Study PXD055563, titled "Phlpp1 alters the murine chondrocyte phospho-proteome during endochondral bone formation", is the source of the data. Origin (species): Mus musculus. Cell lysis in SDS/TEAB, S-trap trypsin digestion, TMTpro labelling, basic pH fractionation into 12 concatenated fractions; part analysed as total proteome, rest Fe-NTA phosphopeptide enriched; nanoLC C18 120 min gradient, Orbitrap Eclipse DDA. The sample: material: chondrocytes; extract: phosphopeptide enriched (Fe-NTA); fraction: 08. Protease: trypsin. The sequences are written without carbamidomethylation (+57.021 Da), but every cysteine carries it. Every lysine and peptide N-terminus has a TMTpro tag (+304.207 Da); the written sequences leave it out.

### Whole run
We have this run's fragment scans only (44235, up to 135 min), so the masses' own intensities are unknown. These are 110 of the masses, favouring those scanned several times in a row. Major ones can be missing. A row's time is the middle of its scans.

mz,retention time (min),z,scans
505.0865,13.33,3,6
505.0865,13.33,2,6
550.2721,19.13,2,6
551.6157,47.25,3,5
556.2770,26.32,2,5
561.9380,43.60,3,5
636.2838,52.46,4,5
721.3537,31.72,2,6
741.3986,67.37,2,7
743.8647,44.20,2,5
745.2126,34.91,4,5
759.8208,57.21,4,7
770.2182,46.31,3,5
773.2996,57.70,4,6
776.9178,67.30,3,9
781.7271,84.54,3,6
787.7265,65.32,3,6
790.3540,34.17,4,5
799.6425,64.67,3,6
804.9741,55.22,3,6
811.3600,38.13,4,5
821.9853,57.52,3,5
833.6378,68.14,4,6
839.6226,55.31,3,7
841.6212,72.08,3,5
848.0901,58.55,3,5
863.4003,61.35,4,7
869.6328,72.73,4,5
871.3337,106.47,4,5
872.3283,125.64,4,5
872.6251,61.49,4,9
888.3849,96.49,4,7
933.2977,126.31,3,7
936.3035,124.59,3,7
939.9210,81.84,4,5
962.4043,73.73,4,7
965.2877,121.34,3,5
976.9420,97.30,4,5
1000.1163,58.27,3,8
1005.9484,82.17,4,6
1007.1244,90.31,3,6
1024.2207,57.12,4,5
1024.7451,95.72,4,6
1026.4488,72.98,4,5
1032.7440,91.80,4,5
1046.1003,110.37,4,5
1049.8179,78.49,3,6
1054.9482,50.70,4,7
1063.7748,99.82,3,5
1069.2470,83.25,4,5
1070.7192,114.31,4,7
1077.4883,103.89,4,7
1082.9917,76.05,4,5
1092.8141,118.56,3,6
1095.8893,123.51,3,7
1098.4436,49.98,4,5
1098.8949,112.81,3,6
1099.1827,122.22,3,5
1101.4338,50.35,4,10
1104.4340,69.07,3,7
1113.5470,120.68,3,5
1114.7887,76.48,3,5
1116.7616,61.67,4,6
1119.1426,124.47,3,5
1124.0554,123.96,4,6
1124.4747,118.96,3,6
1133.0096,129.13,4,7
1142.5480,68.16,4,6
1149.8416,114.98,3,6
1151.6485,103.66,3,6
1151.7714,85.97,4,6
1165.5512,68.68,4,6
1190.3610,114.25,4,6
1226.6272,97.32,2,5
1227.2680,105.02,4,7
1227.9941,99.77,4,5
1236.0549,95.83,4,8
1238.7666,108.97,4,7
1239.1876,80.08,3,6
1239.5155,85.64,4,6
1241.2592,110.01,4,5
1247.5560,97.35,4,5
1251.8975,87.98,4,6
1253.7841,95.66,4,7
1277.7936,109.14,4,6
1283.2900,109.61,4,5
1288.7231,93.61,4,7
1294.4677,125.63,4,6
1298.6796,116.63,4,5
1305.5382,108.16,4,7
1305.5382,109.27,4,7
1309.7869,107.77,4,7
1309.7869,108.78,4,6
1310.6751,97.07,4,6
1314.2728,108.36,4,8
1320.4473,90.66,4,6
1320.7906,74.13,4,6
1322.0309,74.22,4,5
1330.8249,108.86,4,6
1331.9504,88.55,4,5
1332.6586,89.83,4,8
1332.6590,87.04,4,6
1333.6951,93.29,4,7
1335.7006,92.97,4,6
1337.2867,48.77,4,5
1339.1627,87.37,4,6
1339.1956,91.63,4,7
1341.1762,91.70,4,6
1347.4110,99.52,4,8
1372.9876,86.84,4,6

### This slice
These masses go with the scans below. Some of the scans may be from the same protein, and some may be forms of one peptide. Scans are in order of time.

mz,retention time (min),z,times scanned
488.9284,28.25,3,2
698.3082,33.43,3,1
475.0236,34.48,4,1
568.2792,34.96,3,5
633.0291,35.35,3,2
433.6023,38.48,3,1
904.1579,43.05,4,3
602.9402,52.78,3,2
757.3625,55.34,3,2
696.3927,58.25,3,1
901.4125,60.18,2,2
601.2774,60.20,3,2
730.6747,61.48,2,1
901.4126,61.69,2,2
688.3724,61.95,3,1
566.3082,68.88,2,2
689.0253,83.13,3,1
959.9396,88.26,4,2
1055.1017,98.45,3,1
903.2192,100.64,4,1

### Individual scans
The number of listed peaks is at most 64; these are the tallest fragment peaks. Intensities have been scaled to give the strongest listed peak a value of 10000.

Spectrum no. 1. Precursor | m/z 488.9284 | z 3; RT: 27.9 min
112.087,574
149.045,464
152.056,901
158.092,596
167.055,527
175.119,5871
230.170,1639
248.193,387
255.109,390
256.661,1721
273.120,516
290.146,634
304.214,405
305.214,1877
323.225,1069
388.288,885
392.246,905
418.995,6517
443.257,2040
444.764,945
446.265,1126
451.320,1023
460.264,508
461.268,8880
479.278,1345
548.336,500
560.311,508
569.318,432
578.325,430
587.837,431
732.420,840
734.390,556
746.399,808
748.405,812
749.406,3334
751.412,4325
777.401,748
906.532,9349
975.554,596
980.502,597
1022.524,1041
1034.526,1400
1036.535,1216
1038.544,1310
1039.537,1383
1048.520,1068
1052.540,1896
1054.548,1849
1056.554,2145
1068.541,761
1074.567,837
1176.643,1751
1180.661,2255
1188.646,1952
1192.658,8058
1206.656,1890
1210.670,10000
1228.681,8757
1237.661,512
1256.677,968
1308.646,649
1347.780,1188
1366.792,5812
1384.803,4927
Proposed peptides: {"SS(ph)PSKDR": "medium, 75%", "SSPS(ph)KDR": "very low, 20%"}
Localization is not certain.
Identified fragments (top candidate):
m/z 906.532: y5
m/z 461.268: b2-H3PO4
m/z 1192.658: b6-H3PO4
m/z 175.119: y1
m/z 305.214: intact tag
m/z 444.764: y5-H2O^2+
m/z 392.246: b1
m/z 732.420: int(PSKD)
m/z 290.146: y2
m/z 158.092: y1-NH3
m/z 975.554: y6-H3PO4
m/z 112.087: imm. R-NH3
m/z 273.120: y2-NH3

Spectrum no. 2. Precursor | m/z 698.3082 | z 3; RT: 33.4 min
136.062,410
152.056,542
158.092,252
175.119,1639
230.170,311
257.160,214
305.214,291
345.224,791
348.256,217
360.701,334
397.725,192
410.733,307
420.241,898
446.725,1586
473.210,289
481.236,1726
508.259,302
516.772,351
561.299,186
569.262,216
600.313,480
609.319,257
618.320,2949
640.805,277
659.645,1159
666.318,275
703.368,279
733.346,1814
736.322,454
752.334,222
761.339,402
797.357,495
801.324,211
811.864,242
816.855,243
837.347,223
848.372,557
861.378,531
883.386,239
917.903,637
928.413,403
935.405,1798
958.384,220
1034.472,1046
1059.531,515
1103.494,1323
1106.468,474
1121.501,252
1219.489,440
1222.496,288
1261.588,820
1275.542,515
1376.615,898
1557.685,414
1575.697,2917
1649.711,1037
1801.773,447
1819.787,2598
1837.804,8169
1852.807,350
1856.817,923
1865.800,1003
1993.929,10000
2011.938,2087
Proposed peptides: {"DSGRGDSVS(ph)DN(deam)GSEAVR": "medium, 75%"}
Identified fragments:
m/z 618.320: y6
m/z 1575.697: y16-H3PO4
m/z 733.346: y7
m/z 481.236: b7-H2O^2+
m/z 175.119: y1
m/z 446.725: b6^2+
m/z 1103.494: y11-H3PO4
m/z 420.241: b1
m/z 345.224: y3
m/z 848.372: y8
m/z 861.378: b15-H3PO4^2+
m/z 1275.542: y13-H3PO4
m/z 600.313: y6-H2O
m/z 761.339: b13-H3PO4^2+
m/z 360.701: b4^2+
m/z 305.214: intact tag
m/z 703.368: b4-NH3
m/z 158.092: y1-NH3
m/z 837.347: y16^2+
m/z 257.160: y2-NH3
m/z 801.324: b13-H2O^2+
m/z 561.299: y5

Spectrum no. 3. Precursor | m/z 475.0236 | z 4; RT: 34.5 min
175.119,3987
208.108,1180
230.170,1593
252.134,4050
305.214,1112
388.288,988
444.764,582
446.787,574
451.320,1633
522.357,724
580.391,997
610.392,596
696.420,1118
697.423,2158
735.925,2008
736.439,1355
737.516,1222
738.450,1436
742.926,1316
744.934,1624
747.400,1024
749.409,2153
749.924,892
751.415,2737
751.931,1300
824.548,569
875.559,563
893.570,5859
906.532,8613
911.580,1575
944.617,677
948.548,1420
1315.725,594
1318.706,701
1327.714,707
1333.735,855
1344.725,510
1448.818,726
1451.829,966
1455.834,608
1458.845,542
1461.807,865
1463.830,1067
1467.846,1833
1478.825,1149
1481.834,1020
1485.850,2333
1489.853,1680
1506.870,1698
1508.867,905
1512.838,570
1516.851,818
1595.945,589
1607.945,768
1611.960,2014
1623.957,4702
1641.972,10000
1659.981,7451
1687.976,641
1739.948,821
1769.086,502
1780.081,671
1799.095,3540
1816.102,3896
Proposed peptides: {"KSS(ph)PSKDR": "medium, 75%", "KSSPS(ph)KDR": "very low, 20%"}
Localization is not certain.
Identified fragments (top candidate):
m/z 906.532: y5
m/z 893.570: b3-H3PO4
m/z 175.119: y1
m/z 737.516: b1
m/z 305.214: intact tag
m/z 1607.945: b6
m/z 444.764: y5-H2O^2+
m/z 824.548: b2

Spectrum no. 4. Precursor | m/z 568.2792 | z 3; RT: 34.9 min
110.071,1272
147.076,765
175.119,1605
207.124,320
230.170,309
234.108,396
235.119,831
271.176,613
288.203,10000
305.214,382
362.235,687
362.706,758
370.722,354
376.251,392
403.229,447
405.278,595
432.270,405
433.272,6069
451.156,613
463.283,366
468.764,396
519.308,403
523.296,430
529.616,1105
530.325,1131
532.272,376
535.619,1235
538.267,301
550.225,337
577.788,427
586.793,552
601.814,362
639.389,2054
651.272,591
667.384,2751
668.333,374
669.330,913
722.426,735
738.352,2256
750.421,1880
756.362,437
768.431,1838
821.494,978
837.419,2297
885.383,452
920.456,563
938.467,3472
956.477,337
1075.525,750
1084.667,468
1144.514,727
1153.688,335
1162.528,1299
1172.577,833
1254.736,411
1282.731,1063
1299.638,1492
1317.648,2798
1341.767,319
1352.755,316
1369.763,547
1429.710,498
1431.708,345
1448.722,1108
Proposed peptides: {"GAPHTVS(ph)HEDIR": "high, 99%"}
Identified fragments:
m/z 288.203: y2
m/z 433.272: b2
m/z 938.467: y8-H3PO4
m/z 1317.648: b10-H3PO4
m/z 667.384: b4
m/z 837.419: y7-H3PO4
m/z 738.352: y6-H3PO4
m/z 639.389: a4
m/z 750.421: b5-H2O
m/z 768.431: b5
m/z 175.119: y1
m/z 110.071: imm. H
m/z 535.619: parent-H3PO4^3+
m/z 530.325: b3
m/z 669.330: y5
m/z 1172.577: y10-H3PO4
m/z 235.119: int(PH)
m/z 1075.525: y9-H3PO4
m/z 362.235: b1
m/z 271.176: y2-NH3
m/z 405.278: a2
m/z 586.793: y10-H3PO4^2+
m/z 403.229: y3
m/z 468.764: b7-H3PO4^2+
m/z 305.214: intact tag
m/z 532.272: y4
m/z 601.814: b9-H3PO4^2+
m/z 207.124: int(PH-CO)
m/z 538.267: y9-H3PO4^2+

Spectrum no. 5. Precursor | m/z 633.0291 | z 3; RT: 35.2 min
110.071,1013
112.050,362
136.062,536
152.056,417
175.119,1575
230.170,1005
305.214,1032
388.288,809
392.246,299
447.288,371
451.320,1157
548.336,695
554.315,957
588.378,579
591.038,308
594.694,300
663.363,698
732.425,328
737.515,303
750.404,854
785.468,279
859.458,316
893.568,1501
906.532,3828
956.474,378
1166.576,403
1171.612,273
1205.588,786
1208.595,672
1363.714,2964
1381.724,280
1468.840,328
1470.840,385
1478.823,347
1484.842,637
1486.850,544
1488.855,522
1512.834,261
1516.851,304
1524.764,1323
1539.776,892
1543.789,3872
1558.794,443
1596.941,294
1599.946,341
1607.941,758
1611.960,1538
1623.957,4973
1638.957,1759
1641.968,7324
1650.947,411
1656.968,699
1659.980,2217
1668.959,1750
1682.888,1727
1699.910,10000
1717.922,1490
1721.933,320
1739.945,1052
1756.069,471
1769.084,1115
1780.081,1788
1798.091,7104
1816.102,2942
Proposed peptides: {"KSS(ph)PSKDR": "medium, 70%", "KS(ph)SPSKDR": "very low, 15%"}
Localization is not certain.
Identified fragments (top candidate):
m/z 906.532: y5
m/z 175.119: y1
m/z 893.568: b3-H3PO4
m/z 305.214: intact tag
m/z 1607.941: b6
m/z 447.288: b3-H3PO4^2+
m/z 737.515: b1

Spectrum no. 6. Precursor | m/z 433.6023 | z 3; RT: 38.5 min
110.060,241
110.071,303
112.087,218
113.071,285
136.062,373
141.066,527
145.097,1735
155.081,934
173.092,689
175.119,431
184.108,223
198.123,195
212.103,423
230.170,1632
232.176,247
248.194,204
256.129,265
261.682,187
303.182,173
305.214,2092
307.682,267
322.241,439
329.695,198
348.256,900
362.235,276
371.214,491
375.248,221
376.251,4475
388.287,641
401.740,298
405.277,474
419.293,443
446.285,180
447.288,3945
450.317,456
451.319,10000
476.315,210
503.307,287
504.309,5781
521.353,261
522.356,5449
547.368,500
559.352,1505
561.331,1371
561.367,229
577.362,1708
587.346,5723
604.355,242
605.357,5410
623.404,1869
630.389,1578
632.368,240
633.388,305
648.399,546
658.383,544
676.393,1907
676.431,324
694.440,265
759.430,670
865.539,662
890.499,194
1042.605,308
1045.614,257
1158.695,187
Proposed peptides: {"AAGTATAK": "high, 99%"}
Identified fragments:
m/z 451.319: y1
m/z 504.309: b3
m/z 587.346: b4-H2O
m/z 522.356: y2
m/z 605.357: b4
m/z 376.251: b1
m/z 447.288: b2
m/z 305.214: intact tag
m/z 676.393: b5
m/z 623.404: y3
m/z 145.097: int(TA-CO)
m/z 577.362: a4
m/z 155.081: int(TA-H2O)
m/z 348.256: a1
m/z 173.092: int(TA)
m/z 759.430: b6-H2O
m/z 648.399: a5
m/z 658.383: b5-H2O
m/z 419.293: a2
m/z 676.431: y4-H2O
m/z 694.440: y4
m/z 476.315: a3
m/z 261.682: y2^2+

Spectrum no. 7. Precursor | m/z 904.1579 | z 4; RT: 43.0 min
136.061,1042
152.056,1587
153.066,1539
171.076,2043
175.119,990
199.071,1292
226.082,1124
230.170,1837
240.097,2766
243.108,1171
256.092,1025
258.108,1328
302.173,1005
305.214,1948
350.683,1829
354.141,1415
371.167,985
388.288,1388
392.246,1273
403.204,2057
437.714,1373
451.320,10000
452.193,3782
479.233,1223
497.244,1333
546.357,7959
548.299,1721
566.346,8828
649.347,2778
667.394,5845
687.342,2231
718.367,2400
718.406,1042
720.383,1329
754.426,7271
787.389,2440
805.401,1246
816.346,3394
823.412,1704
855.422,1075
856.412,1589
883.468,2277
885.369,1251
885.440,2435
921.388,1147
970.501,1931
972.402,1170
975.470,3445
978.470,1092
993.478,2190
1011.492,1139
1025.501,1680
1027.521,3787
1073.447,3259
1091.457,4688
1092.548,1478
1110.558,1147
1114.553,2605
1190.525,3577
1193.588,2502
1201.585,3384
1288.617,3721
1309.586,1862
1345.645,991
Proposed peptides: {"SS(ph)STSSSTVTSSAGSEQQNQSSSGSESTDK": "low, 45%", "SSS(ph)TSSSTVTSSAGSEQQNQSSSGSESTDK": "low, 40%", "S(ph)SSTSSSTVTSSAGSEQQNQSSSGSESTDK": "very low, 5%"}
Localization is not certain.
Identified fragments (top candidate):
m/z 451.320: y1
m/z 566.346: y2
m/z 754.426: y4
m/z 667.394: y3
m/z 1091.457: b8-H2O
m/z 1027.521: y7
m/z 1288.617: y10
m/z 1190.525: b9-H2O
m/z 816.346: b5-H2O
m/z 1201.585: y9
m/z 649.347: b4-H3PO4
m/z 240.097: int(EQ-H2O)
m/z 1114.553: y8
m/z 883.468: y5
m/z 305.214: intact tag
m/z 970.501: y6
m/z 1309.586: b10
m/z 548.299: b3-H3PO4
m/z 823.412: b6-H3PO4
m/z 258.108: int(EQ)
m/z 392.246: b1
m/z 243.108: int(QN)
m/z 921.388: b6
m/z 1110.558: b9-H3PO4
m/z 1011.492: b8-H3PO4
m/z 302.173: int(TVT)
m/z 371.167: int(QQN)

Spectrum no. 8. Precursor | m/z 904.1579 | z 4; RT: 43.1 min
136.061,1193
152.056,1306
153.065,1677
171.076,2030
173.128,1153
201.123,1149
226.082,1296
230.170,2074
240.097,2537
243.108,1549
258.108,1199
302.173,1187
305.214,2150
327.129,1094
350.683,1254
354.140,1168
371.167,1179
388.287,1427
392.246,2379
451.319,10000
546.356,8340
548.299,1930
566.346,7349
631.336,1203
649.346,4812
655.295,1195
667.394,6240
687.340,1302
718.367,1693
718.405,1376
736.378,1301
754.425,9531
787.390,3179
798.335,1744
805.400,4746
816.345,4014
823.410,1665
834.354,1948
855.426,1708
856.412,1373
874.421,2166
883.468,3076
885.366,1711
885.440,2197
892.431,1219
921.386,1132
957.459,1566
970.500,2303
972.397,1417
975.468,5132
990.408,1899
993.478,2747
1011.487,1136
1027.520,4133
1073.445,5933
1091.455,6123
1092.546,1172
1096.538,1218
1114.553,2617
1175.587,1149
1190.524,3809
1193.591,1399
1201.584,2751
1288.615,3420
Proposed peptides: {"SS(ph)STSSSTVTSSAGSEQQNQSSSGSESTDK": "low, 45%", "SSS(ph)TSSSTVTSSAGSEQQNQSSSGSESTDK": "low, 45%"}
Localization is not certain.
Identified fragments (top candidate):
m/z 451.319: y1
m/z 754.425: y4
m/z 566.346: y2
m/z 667.394: y3
m/z 1091.455: b8-H2O
m/z 649.346: b4-H3PO4
m/z 1027.520: y7
m/z 816.345: b5-H2O
m/z 1190.524: b9-H2O
m/z 1288.615: y10
m/z 883.468: y5
m/z 1201.584: y9
m/z 1114.553: y8
m/z 240.097: int(EQ-H2O)
m/z 392.246: b1
m/z 970.500: y6
m/z 305.214: intact tag
m/z 834.354: b5
m/z 548.299: b3-H3PO4
m/z 990.408: b7-H2O
m/z 823.410: b6-H3PO4
m/z 243.108: int(QN)
m/z 736.378: b5-H3PO4
m/z 1096.538: y8-H2O
m/z 258.108: int(EQ)
m/z 302.173: int(TVT)
m/z 371.167: int(QQN)
m/z 173.128: int(TV-CO)
m/z 201.123: int(TV)
m/z 1011.487: b8-H3PO4
m/z 921.386: b6

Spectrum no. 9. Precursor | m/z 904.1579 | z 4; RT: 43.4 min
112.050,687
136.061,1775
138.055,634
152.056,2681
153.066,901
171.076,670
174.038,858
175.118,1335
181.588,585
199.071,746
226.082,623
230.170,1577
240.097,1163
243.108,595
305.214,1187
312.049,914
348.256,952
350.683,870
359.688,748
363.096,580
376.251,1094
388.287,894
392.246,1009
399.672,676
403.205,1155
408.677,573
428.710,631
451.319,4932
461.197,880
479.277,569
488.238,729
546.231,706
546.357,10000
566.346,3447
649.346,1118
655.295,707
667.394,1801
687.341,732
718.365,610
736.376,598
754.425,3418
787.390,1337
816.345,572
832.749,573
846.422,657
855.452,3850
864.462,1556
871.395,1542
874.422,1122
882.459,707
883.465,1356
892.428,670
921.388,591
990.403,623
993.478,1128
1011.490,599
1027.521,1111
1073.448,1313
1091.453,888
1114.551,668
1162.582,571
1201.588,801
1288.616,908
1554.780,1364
Proposed peptides: {"SSS(ph)TSSSTVTSSAGSEQQNQSSSGSESTDK": "medium, 75%", "SSST(ph)SSSTVTSSAGSEQQNQSSSGSESTDK": "very low, 10%", "SSSTS(ph)SSTVTSSAGSEQQNQSSSGSESTDK": "very low, 5%", "SS(ph)STSSSTVTSSAGSEQQNQSSSGSESTDK": "very low, 5%"}
Localization is not certain.
Identified fragments (top candidate):
m/z 451.319: y1
m/z 566.346: y2
m/z 754.425: y4
m/z 667.394: y3
m/z 883.465: y5
m/z 305.214: intact tag
m/z 649.346: b4-H3PO4
m/z 1027.521: y7
m/z 392.246: b1
m/z 1288.616: y10
m/z 1091.453: b8-H2O
m/z 1201.588: y9
m/z 1114.551: y8
m/z 990.403: b7-H2O
m/z 1011.490: b8-H3PO4
m/z 736.376: b5-H3PO4
m/z 921.388: b6
m/z 816.345: b5-H2O
m/z 479.277: b2

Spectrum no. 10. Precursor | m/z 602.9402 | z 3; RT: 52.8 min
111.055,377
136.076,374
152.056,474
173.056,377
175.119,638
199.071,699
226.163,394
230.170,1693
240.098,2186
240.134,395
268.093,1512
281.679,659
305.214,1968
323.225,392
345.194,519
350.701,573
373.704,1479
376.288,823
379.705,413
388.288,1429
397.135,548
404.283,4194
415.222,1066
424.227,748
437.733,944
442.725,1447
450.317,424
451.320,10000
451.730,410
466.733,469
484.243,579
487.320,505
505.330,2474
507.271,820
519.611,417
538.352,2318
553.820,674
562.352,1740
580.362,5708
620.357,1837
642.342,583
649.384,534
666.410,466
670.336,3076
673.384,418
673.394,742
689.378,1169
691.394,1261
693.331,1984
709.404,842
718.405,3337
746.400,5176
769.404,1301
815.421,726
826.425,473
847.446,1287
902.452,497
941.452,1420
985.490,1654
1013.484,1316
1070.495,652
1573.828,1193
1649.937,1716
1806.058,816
Proposed peptides: {"VTDS(ph)GSS(ph)EEK": "medium, 75%", "VTDS(ph)GS(ph)SEEK": "very low, 25%"}
Localization is not certain.
Identified fragments (top candidate):
m/z 451.320: y1
m/z 580.362: y2
m/z 746.400: b5-H3PO4
m/z 404.283: b1
m/z 505.330: b2
m/z 305.214: intact tag
m/z 620.357: b3
m/z 562.352: y2-H2O
m/z 691.394: y3-H2O
m/z 689.378: b4-H3PO4
m/z 709.404: y3
m/z 376.288: a1
m/z 281.679: y2-H2O^2+
m/z 487.320: b2-H2O
m/z 226.163: y1^2+

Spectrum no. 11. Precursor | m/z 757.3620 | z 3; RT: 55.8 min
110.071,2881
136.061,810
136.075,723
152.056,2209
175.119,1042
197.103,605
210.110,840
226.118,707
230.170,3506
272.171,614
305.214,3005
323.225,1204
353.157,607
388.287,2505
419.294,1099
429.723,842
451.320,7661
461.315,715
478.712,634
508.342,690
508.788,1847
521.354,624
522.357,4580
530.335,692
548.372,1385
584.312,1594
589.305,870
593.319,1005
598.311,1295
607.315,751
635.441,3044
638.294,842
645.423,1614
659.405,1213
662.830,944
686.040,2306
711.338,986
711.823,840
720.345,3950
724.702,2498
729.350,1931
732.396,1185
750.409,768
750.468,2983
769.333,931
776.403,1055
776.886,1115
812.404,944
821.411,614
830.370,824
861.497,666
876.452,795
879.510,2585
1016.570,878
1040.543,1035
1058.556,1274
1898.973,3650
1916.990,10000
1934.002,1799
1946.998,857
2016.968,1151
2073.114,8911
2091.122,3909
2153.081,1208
Proposed peptides: {"RS(ph)SDGS(ph)LSHEDLAK": "low, 45%", "RS(ph)SDGSLS(ph)HEDLAK": "very low, 25%", "RSS(ph)DGS(ph)LSHEDLAK": "very low, 10%", "RSSDGS(ph)LS(ph)HEDLAK": "very low, 10%"}
Localization is not certain.
Identified fragments (top candidate):
m/z 451.320: y1
m/z 522.357: y2
m/z 635.441: y3
m/z 305.214: intact tag
m/z 750.468: y4
m/z 110.071: imm. H
m/z 879.510: y5
m/z 724.702: parent-H3PO4^3+
m/z 508.788: y6^2+
m/z 732.396: b4-H3PO4
m/z 769.333: b11-H3PO4^2+
m/z 1016.570: y6
m/z 711.823: b10-H3PO4^2+
m/z 830.370: b4
m/z 461.315: b1
m/z 530.335: b2-H3PO4
m/z 861.497: y5-H2O
m/z 478.712: b6-H3PO4^2+

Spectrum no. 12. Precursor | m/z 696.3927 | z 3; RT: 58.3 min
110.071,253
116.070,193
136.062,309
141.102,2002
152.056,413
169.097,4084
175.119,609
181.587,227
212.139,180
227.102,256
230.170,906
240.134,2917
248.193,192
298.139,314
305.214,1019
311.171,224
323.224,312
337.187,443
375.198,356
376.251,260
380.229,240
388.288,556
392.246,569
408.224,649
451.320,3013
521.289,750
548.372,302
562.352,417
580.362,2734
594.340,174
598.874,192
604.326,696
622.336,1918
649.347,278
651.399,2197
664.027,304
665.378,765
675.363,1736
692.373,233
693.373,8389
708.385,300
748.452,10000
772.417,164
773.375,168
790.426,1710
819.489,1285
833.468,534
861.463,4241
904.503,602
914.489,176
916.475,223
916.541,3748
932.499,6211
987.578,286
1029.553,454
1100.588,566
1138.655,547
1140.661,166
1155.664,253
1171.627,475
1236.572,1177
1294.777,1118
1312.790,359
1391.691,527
Proposed peptides: {"SETAPAAPAAPAPAEK": "high, 99%"}
Identified fragments:
m/z 748.452: y4
m/z 693.373: b4
m/z 932.499: b7
m/z 861.463: b6
m/z 169.097: int(AP)
m/z 916.541: y6
m/z 451.320: y1
m/z 240.134: int(APA)
m/z 580.362: y2
m/z 651.399: y3
m/z 141.102: int(AP-CO)
m/z 622.336: b3
m/z 675.363: b4-H2O
m/z 790.426: b5
m/z 819.489: y5
m/z 305.214: intact tag
m/z 665.378: a4
m/z 521.289: b2
m/z 604.326: b3-H2O
m/z 408.224: int(PAAPA)
m/z 904.503: a7
m/z 392.246: b1
m/z 1100.588: b9
m/z 833.468: a6
m/z 1171.627: b10
m/z 1029.553: b8
m/z 337.187: int(PAAP)
m/z 562.352: y2-H2O
m/z 298.139: int(PAE)
m/z 987.578: y7
m/z 1155.664: y9
m/z 311.171: int(APAA)
m/z 914.489: b7-H2O
m/z 594.340: a3
m/z 772.417: b5-H2O

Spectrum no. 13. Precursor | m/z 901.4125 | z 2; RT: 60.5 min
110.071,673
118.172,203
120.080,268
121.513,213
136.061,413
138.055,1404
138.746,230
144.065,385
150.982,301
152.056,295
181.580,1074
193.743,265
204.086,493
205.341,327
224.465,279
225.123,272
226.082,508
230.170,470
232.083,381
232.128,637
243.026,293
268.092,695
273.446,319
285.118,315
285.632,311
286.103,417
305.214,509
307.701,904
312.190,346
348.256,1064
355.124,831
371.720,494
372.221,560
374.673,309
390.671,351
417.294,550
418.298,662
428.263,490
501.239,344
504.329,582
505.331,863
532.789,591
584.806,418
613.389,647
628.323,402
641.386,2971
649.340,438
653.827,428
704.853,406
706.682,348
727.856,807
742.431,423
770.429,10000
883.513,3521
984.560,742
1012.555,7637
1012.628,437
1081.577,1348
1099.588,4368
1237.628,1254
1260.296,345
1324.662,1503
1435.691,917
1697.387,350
Proposed peptides: {"ISHELESSSS(ph)EVN": "very low, 25%", "ISHELES(ph)SSSEVN": "very low, 25%", "ISHELESS(ph)SSEVN": "very low, 20%", "ISHELESSS(ph)SEVN": "very low, 20%"}
Localization is not certain.
Identified fragments (top candidate):
m/z 505.331: b2
m/z 110.071: imm. H
m/z 418.298: b1
m/z 232.128: y2
m/z 305.214: intact tag

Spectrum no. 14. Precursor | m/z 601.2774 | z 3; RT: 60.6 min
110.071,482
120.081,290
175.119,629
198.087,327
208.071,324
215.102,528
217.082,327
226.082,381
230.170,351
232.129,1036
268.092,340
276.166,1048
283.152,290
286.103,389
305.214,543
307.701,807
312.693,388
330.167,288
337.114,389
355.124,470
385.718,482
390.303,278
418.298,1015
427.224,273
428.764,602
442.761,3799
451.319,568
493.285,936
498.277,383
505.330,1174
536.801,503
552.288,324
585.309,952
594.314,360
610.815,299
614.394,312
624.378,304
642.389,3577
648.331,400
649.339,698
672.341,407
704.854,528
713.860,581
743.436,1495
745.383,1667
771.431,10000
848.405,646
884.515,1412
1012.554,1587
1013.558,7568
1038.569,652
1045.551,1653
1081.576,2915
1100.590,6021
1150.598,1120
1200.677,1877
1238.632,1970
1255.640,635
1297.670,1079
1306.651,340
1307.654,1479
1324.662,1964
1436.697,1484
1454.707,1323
Proposed peptides: {"ISHELESSSS(ph)EVN": "low, 45%", "ISHELESSS(ph)SEVN": "very low, 35%", "ISHELESS(ph)SSEVN": "very low, 15%"}
Localization is not certain.
Identified fragments (top candidate):
m/z 771.431: b4
m/z 1013.558: b6
m/z 1100.590: b7
m/z 442.761: b5^2+
m/z 642.389: b3
m/z 743.436: a4
m/z 884.515: b5
m/z 505.330: b2
m/z 232.129: y2
m/z 418.298: b1
m/z 585.309: b8-H2O^2+
m/z 305.214: intact tag
m/z 215.102: y2-NH3
m/z 110.071: imm. H
m/z 672.341: b10-H3PO4^2+
m/z 312.693: b3-H2O^2+
m/z 498.277: b6-H2O^2+
m/z 594.314: b8^2+
m/z 217.082: int(ES)
m/z 614.394: a3
m/z 624.378: b3-H2O
m/z 330.167: int(LES)
m/z 390.303: a1

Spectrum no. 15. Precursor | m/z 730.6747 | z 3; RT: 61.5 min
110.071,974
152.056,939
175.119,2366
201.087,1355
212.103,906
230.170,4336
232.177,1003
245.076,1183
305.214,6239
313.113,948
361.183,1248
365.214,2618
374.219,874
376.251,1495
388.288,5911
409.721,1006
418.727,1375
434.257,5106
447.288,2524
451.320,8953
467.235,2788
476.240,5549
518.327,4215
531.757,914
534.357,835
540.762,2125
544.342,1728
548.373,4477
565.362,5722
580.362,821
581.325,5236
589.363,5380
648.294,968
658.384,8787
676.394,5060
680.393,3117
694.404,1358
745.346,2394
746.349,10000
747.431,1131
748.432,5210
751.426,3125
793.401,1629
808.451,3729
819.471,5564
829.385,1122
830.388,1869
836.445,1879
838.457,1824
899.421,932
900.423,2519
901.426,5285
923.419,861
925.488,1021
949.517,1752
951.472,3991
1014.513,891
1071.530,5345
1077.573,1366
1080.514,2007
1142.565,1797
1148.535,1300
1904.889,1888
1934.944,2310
Proposed peptides: {"EFVS(ph)SDESSSGENK": "medium, 70%", "EFVSS(ph)DESSSGENK": "very low, 30%"}
Localization is not certain.
Identified fragments (top candidate):
m/z 451.320: y1
m/z 305.214: intact tag
m/z 565.362: y2
m/z 581.325: b2
m/z 434.257: b1
m/z 676.394: y3-H2O
m/z 951.472: b6-H3PO4
m/z 751.426: y4
m/z 680.393: b3
m/z 1080.514: b7-H3PO4
m/z 836.445: b5-H3PO4
m/z 838.457: y5
m/z 694.404: y3
m/z 829.385: b4-H2O
m/z 925.488: y6

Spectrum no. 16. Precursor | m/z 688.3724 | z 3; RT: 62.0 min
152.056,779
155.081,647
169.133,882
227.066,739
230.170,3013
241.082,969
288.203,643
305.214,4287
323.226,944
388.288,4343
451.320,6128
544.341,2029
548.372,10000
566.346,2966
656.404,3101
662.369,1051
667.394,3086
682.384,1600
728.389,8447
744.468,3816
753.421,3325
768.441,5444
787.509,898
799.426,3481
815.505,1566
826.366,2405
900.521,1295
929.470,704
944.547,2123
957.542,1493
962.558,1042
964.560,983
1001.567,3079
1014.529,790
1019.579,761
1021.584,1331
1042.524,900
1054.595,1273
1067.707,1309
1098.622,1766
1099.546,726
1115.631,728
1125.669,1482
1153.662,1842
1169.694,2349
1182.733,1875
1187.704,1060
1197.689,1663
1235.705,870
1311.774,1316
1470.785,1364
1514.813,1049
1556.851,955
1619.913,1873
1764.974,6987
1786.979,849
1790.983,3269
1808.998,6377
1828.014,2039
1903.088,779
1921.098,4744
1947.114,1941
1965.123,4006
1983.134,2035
Proposed peptides: {"RLTS(ph)AEGPVTTDK": "medium, 80%", "RLT(ph)SAEGPVTTDK": "very low, 15%"}
Localization is not certain.
Identified fragments (top candidate):
m/z 451.320: y1
m/z 768.441: y4
m/z 305.214: intact tag
m/z 744.468: b4-H3PO4
m/z 667.394: y3
m/z 1001.567: b7-H3PO4
m/z 566.346: y2
m/z 944.547: b6-H3PO4
m/z 1098.622: b8-H3PO4
m/z 1197.689: b9-H3PO4
m/z 815.505: b5-H3PO4
m/z 1021.584: y7
m/z 1514.813: b12-H3PO4
m/z 964.560: y6
m/z 1042.524: b6
m/z 1014.529: a6
m/z 1099.546: b7

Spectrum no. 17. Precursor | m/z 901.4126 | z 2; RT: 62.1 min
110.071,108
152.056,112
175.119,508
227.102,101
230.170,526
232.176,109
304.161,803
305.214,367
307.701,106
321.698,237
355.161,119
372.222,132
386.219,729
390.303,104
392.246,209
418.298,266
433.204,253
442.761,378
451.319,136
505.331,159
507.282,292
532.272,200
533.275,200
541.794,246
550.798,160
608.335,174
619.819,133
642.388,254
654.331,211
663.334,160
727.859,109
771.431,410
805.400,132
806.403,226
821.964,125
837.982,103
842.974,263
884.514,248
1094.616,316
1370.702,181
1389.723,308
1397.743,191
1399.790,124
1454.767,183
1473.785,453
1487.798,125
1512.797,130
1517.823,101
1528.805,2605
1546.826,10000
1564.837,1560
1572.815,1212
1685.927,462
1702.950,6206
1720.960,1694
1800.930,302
Proposed peptides: {"ISHELESSSS(ph)EVN": "very low, 25%", "ISHELES(ph)SSSEVN": "very low, 20%", "ISHELESS(ph)SSEVN": "very low, 20%", "ISHELESSS(ph)SEVN": "very low, 20%"}
Localization is not certain.
Identified fragments (top candidate):
m/z 771.431: b4
m/z 305.214: intact tag
m/z 507.282: b6^2+
m/z 418.298: b1
m/z 642.388: b3
m/z 884.514: b5
m/z 541.794: b7-H2O^2+
m/z 550.798: b7^2+
m/z 505.331: b2
m/z 110.071: imm. H
m/z 390.303: a1

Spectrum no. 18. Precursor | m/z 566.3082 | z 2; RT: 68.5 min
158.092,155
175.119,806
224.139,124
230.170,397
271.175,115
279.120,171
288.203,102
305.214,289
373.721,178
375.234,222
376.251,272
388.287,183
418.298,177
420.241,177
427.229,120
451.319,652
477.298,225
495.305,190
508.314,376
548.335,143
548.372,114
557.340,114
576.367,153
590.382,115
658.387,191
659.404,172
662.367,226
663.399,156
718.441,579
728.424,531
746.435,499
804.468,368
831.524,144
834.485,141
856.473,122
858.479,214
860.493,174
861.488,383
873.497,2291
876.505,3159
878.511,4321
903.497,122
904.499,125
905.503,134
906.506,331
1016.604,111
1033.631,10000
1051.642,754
Proposed peptides: {"ATLS(ph)SIR": "fairly high, 85%"}
Identified fragments:
m/z 175.119: y1
m/z 746.435: b5-H3PO4
m/z 305.214: intact tag
m/z 376.251: b1
m/z 477.298: b2
m/z 375.234: y3
m/z 658.387: y6-H3PO4
m/z 659.404: b4-H3PO4
m/z 158.092: y1-NH3
m/z 271.175: y2-NH3
m/z 590.382: b3
m/z 557.340: y5-H3PO4
m/z 288.203: y2

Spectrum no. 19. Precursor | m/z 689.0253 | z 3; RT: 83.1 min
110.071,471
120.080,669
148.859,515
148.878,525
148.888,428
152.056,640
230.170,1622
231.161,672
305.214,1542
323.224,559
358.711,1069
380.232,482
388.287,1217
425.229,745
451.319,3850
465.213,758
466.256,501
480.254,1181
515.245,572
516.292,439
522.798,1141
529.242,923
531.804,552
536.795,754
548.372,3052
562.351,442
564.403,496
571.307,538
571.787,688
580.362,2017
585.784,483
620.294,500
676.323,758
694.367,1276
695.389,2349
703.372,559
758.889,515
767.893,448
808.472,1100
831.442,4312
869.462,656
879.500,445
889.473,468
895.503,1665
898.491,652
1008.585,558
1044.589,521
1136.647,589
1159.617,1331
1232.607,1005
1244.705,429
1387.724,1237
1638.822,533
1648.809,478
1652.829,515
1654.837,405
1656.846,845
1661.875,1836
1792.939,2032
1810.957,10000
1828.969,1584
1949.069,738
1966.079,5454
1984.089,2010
Proposed peptides: {"RWS(ph)DQLSLDEK": "high, 99%"}
Identified fragments:
m/z 831.442: b4-H3PO4
m/z 451.319: y1
m/z 695.389: y3
m/z 580.362: y2
m/z 895.503: y5
m/z 305.214: intact tag
m/z 1159.617: b7-H3PO4
m/z 694.367: b9-H3PO4^2+
m/z 1387.724: b9-H3PO4
m/z 480.254: b5-H3PO4^2+
m/z 808.472: y4
m/z 358.711: b3-H3PO4^2+
m/z 529.242: b5^2+
m/z 465.213: b4^2+
m/z 536.795: b6-H3PO4^2+
m/z 231.161: b1^2+
m/z 1136.647: y7
m/z 1008.585: y6
m/z 758.889: b10-H3PO4^2+
m/z 620.294: b7-H2O^2+
m/z 585.784: b6^2+
m/z 562.351: y2-H2O

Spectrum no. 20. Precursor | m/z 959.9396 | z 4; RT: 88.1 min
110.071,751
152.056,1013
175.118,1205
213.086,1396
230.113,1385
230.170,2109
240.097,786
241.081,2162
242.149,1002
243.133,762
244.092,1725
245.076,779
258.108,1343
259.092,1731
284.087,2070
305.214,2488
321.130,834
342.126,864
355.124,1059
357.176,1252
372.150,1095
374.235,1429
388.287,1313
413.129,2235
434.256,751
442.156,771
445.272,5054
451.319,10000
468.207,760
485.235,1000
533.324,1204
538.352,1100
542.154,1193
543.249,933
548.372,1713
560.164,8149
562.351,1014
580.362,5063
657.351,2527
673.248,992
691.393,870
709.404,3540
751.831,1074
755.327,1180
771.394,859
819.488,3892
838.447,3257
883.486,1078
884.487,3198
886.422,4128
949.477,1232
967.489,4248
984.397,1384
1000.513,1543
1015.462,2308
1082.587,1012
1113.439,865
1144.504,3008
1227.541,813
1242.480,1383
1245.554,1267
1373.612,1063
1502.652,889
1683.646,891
Proposed peptides: {"S(ph)APDGGDEETQEQLQDQIAESGSIEEEEK": "high, 99%"}
Identified fragments:
m/z 451.319: y1
m/z 580.362: y2
m/z 445.272: b2-H3PO4
m/z 967.489: y5
m/z 886.422: b7-H3PO4
m/z 709.404: y3
m/z 838.447: y4
m/z 1144.504: b9-H3PO4
m/z 657.351: b4-H3PO4
m/z 305.214: intact tag
m/z 1015.462: b8-H3PO4
m/z 241.081: int(EE-H2O)
m/z 259.092: int(EE)
m/z 244.092: int(QD)
m/z 213.086: int(PD)
m/z 230.113: int(TQ)
m/z 984.397: b7
m/z 1242.480: b9
m/z 258.108: int(QE)
m/z 1245.554: b10-H3PO4
m/z 357.176: int(LQD)
m/z 949.477: y5-H2O
m/z 755.327: b4
m/z 372.150: int(QDQ)
m/z 1373.612: b11-H3PO4
m/z 562.351: y2-H2O
m/z 242.149: int(QL)
m/z 485.235: int(QLQD)
m/z 543.249: b2
m/z 1502.652: b12-H3PO4
m/z 691.393: y3-H2O
m/z 1113.439: b8
m/z 771.394: b6-H3PO4
m/z 240.097: int(QE-H2O)
m/z 245.076: int(DE)
m/z 442.156: int(PDGGD)
m/z 243.133: int(IE)

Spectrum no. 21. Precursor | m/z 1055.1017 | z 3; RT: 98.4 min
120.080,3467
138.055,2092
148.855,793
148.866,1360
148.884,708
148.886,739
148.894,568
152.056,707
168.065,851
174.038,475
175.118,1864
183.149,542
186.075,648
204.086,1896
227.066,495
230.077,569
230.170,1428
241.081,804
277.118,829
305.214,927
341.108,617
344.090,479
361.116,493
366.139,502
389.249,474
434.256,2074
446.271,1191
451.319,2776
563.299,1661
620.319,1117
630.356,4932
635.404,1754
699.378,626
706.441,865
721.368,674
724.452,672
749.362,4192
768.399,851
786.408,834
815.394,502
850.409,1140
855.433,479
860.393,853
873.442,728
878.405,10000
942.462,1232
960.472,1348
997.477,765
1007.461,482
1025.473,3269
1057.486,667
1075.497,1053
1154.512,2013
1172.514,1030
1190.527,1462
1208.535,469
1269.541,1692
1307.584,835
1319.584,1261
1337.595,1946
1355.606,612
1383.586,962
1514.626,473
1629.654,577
Proposed peptides: {"EEGEEFEDNMDVFDDSSSS(ph)PSGTLR": "fairly high, 95%"}
Identified fragments:
m/z 878.405: b5
m/z 630.356: y6
m/z 749.362: b4
m/z 120.080: imm. F
m/z 1025.473: b6
m/z 434.256: b1
m/z 1154.512: b7
m/z 1337.595: y13-H3PO4
m/z 175.118: y1
m/z 1269.541: b8
m/z 563.299: b2
m/z 1190.527: y12-H3PO4
m/z 960.472: y10-H3PO4
m/z 446.271: y4
m/z 850.409: a5
m/z 620.319: b3
m/z 1075.497: y11-H3PO4
m/z 1383.586: b9
m/z 305.214: intact tag
m/z 860.393: b5-H2O
m/z 786.408: y8-H3PO4
m/z 277.118: int(EF)
m/z 997.477: a6
m/z 873.442: y9-H3PO4
m/z 721.368: a4
m/z 699.378: y7-H3PO4
m/z 1629.654: b11
m/z 230.077: int(DN)
m/z 361.116: int(DNM)
m/z 1007.461: b6-H2O
m/z 389.249: y3
m/z 1514.626: b10

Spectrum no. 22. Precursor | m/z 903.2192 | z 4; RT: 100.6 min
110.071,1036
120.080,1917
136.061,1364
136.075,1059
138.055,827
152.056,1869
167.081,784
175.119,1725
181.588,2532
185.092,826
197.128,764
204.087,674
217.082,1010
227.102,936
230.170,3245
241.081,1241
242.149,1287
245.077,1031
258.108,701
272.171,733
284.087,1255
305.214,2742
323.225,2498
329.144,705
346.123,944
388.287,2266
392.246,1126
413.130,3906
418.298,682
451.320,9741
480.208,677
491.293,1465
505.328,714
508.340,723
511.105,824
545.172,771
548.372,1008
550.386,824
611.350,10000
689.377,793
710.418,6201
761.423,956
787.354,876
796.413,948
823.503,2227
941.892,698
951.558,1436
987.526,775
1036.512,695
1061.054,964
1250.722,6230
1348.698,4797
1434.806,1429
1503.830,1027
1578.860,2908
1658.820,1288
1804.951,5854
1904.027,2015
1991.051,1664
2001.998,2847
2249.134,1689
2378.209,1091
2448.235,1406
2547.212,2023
Proposed peptides: {"SLS(ph)DKEPSSGPEVSEEQALQLVCK": "high, 99%"}
Identified fragments:
m/z 611.350: y2
m/z 451.320: y1
m/z 1250.722: b6-H3PO4
m/z 710.418: y3
m/z 1804.951: b12-H3PO4
m/z 1348.698: b6
m/z 1578.860: b10-H3PO4
m/z 2001.998: b13
m/z 305.214: intact tag
m/z 823.503: y4
m/z 1904.027: b13-H3PO4
m/z 2249.134: b16-H3PO4
m/z 1991.051: y15
m/z 951.558: y5
m/z 1434.806: b8-H3PO4
m/z 2448.235: b18-H3PO4
m/z 1658.820: b10-H2O
m/z 242.149: int(LQ)
m/z 392.246: b1
m/z 217.082: int(SE)
m/z 761.423: y10^2+
m/z 796.413: y11-NH3^2+
m/z 346.123: int(SEE)
m/z 227.102: int(EP)
m/z 787.354: b4
m/z 185.092: int(PS)
m/z 689.377: b4-H3PO4
m/z 167.081: int(PS-H2O)
m/z 505.328: b2
m/z 329.144: int(EQA)
m/z 258.108: int(EQ)
m/z 1036.512: b14-NH3^2+

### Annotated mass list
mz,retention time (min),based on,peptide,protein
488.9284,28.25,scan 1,SS(ph)PSKDR (site uncertain),Ddx23
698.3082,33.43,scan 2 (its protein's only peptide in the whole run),DSGRGDSVS(ph)DN(deam)GSEAVR (uncertain),"Pdcd4, if the peptide is right (rests on one peptide)"
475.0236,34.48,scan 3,KSS(ph)PSKDR (site uncertain),Ddx23
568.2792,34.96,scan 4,GAPHTVS(ph)HEDIR,Ppfia1
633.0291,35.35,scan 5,KSS(ph)PSKDR (site uncertain),Ddx23
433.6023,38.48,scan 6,AAGTATAK,H1-4
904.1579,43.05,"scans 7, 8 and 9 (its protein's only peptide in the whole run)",SSS(ph)TSSSTVTSSAGSEQQNQSSSGSESTDK (site uncertain),Rybp (rests on one peptide)
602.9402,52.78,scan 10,VTDS(ph)GSS(ph)EEK (site uncertain),Spp1
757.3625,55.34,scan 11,RS(ph)SDGS(ph)LSHEDLAK (site uncertain),Ppfia1
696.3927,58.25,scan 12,SETAPAAPAAPAPAEK,H1-4
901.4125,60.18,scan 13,ISHELESSSS(ph)EVN (site uncertain),Spp1
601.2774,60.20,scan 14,ISHELESSSS(ph)EVN (site uncertain),Spp1
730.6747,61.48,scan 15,EFVS(ph)SDESSSGENK (site uncertain),Ssrp1
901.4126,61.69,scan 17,ISHELESSSS(ph)EVN (site uncertain),Spp1
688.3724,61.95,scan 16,RLTS(ph)AEGPVTTDK (site uncertain),Ripor2
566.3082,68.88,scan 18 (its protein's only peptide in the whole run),ATLS(ph)SIR,Rpl28 (rests on one peptide)
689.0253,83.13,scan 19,RWS(ph)DQLSLDEK,Wdfy3
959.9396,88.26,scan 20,S(ph)APDGGDEETQEQLQDQIAESGSIEEEEK,Wdfy3
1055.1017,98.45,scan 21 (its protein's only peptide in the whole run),EEGEEFEDNMDVFDDSSSS(ph)PSGTLR,Fchsd2 (rests on one peptide)
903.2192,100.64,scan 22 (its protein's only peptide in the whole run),SLS(ph)DKEPSSGPEVSEEQALQLVCK,Ube4b (rests on one peptide)

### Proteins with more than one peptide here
- Scans 1, 3 and 5: 2 peptides of Probable ATP-dependent RNA helicase DDX23 (Ddx23, D3Z0M9). These scans cover residues 36-43 of its 819 residues.
- Scans 4 and 11: 2 peptides of Liprin-alpha 1 (Ppfia1, B8QI33). These scans cover residues 237-250 and 791-802 of its 1267 residues.
- Scans 6 and 12: 2 peptides of Histone H1.4 (H1-4, P43274). These scans cover residues 2-17 and 141-148 of its 219 residues.
- Scans 10, 13, 14 and 17: 2 peptides of Osteopontin (Spp1, P10923). These scans cover residues 21-30 and 282-294 of its 294 residues.
- Scans 19 and 20: 2 peptides of WD repeat and FYVE domain-containing protein 3 (Wdfy3, Q6VNB8). These scans cover residues 2474-2502 and 3315-3325 of its 3508 residues.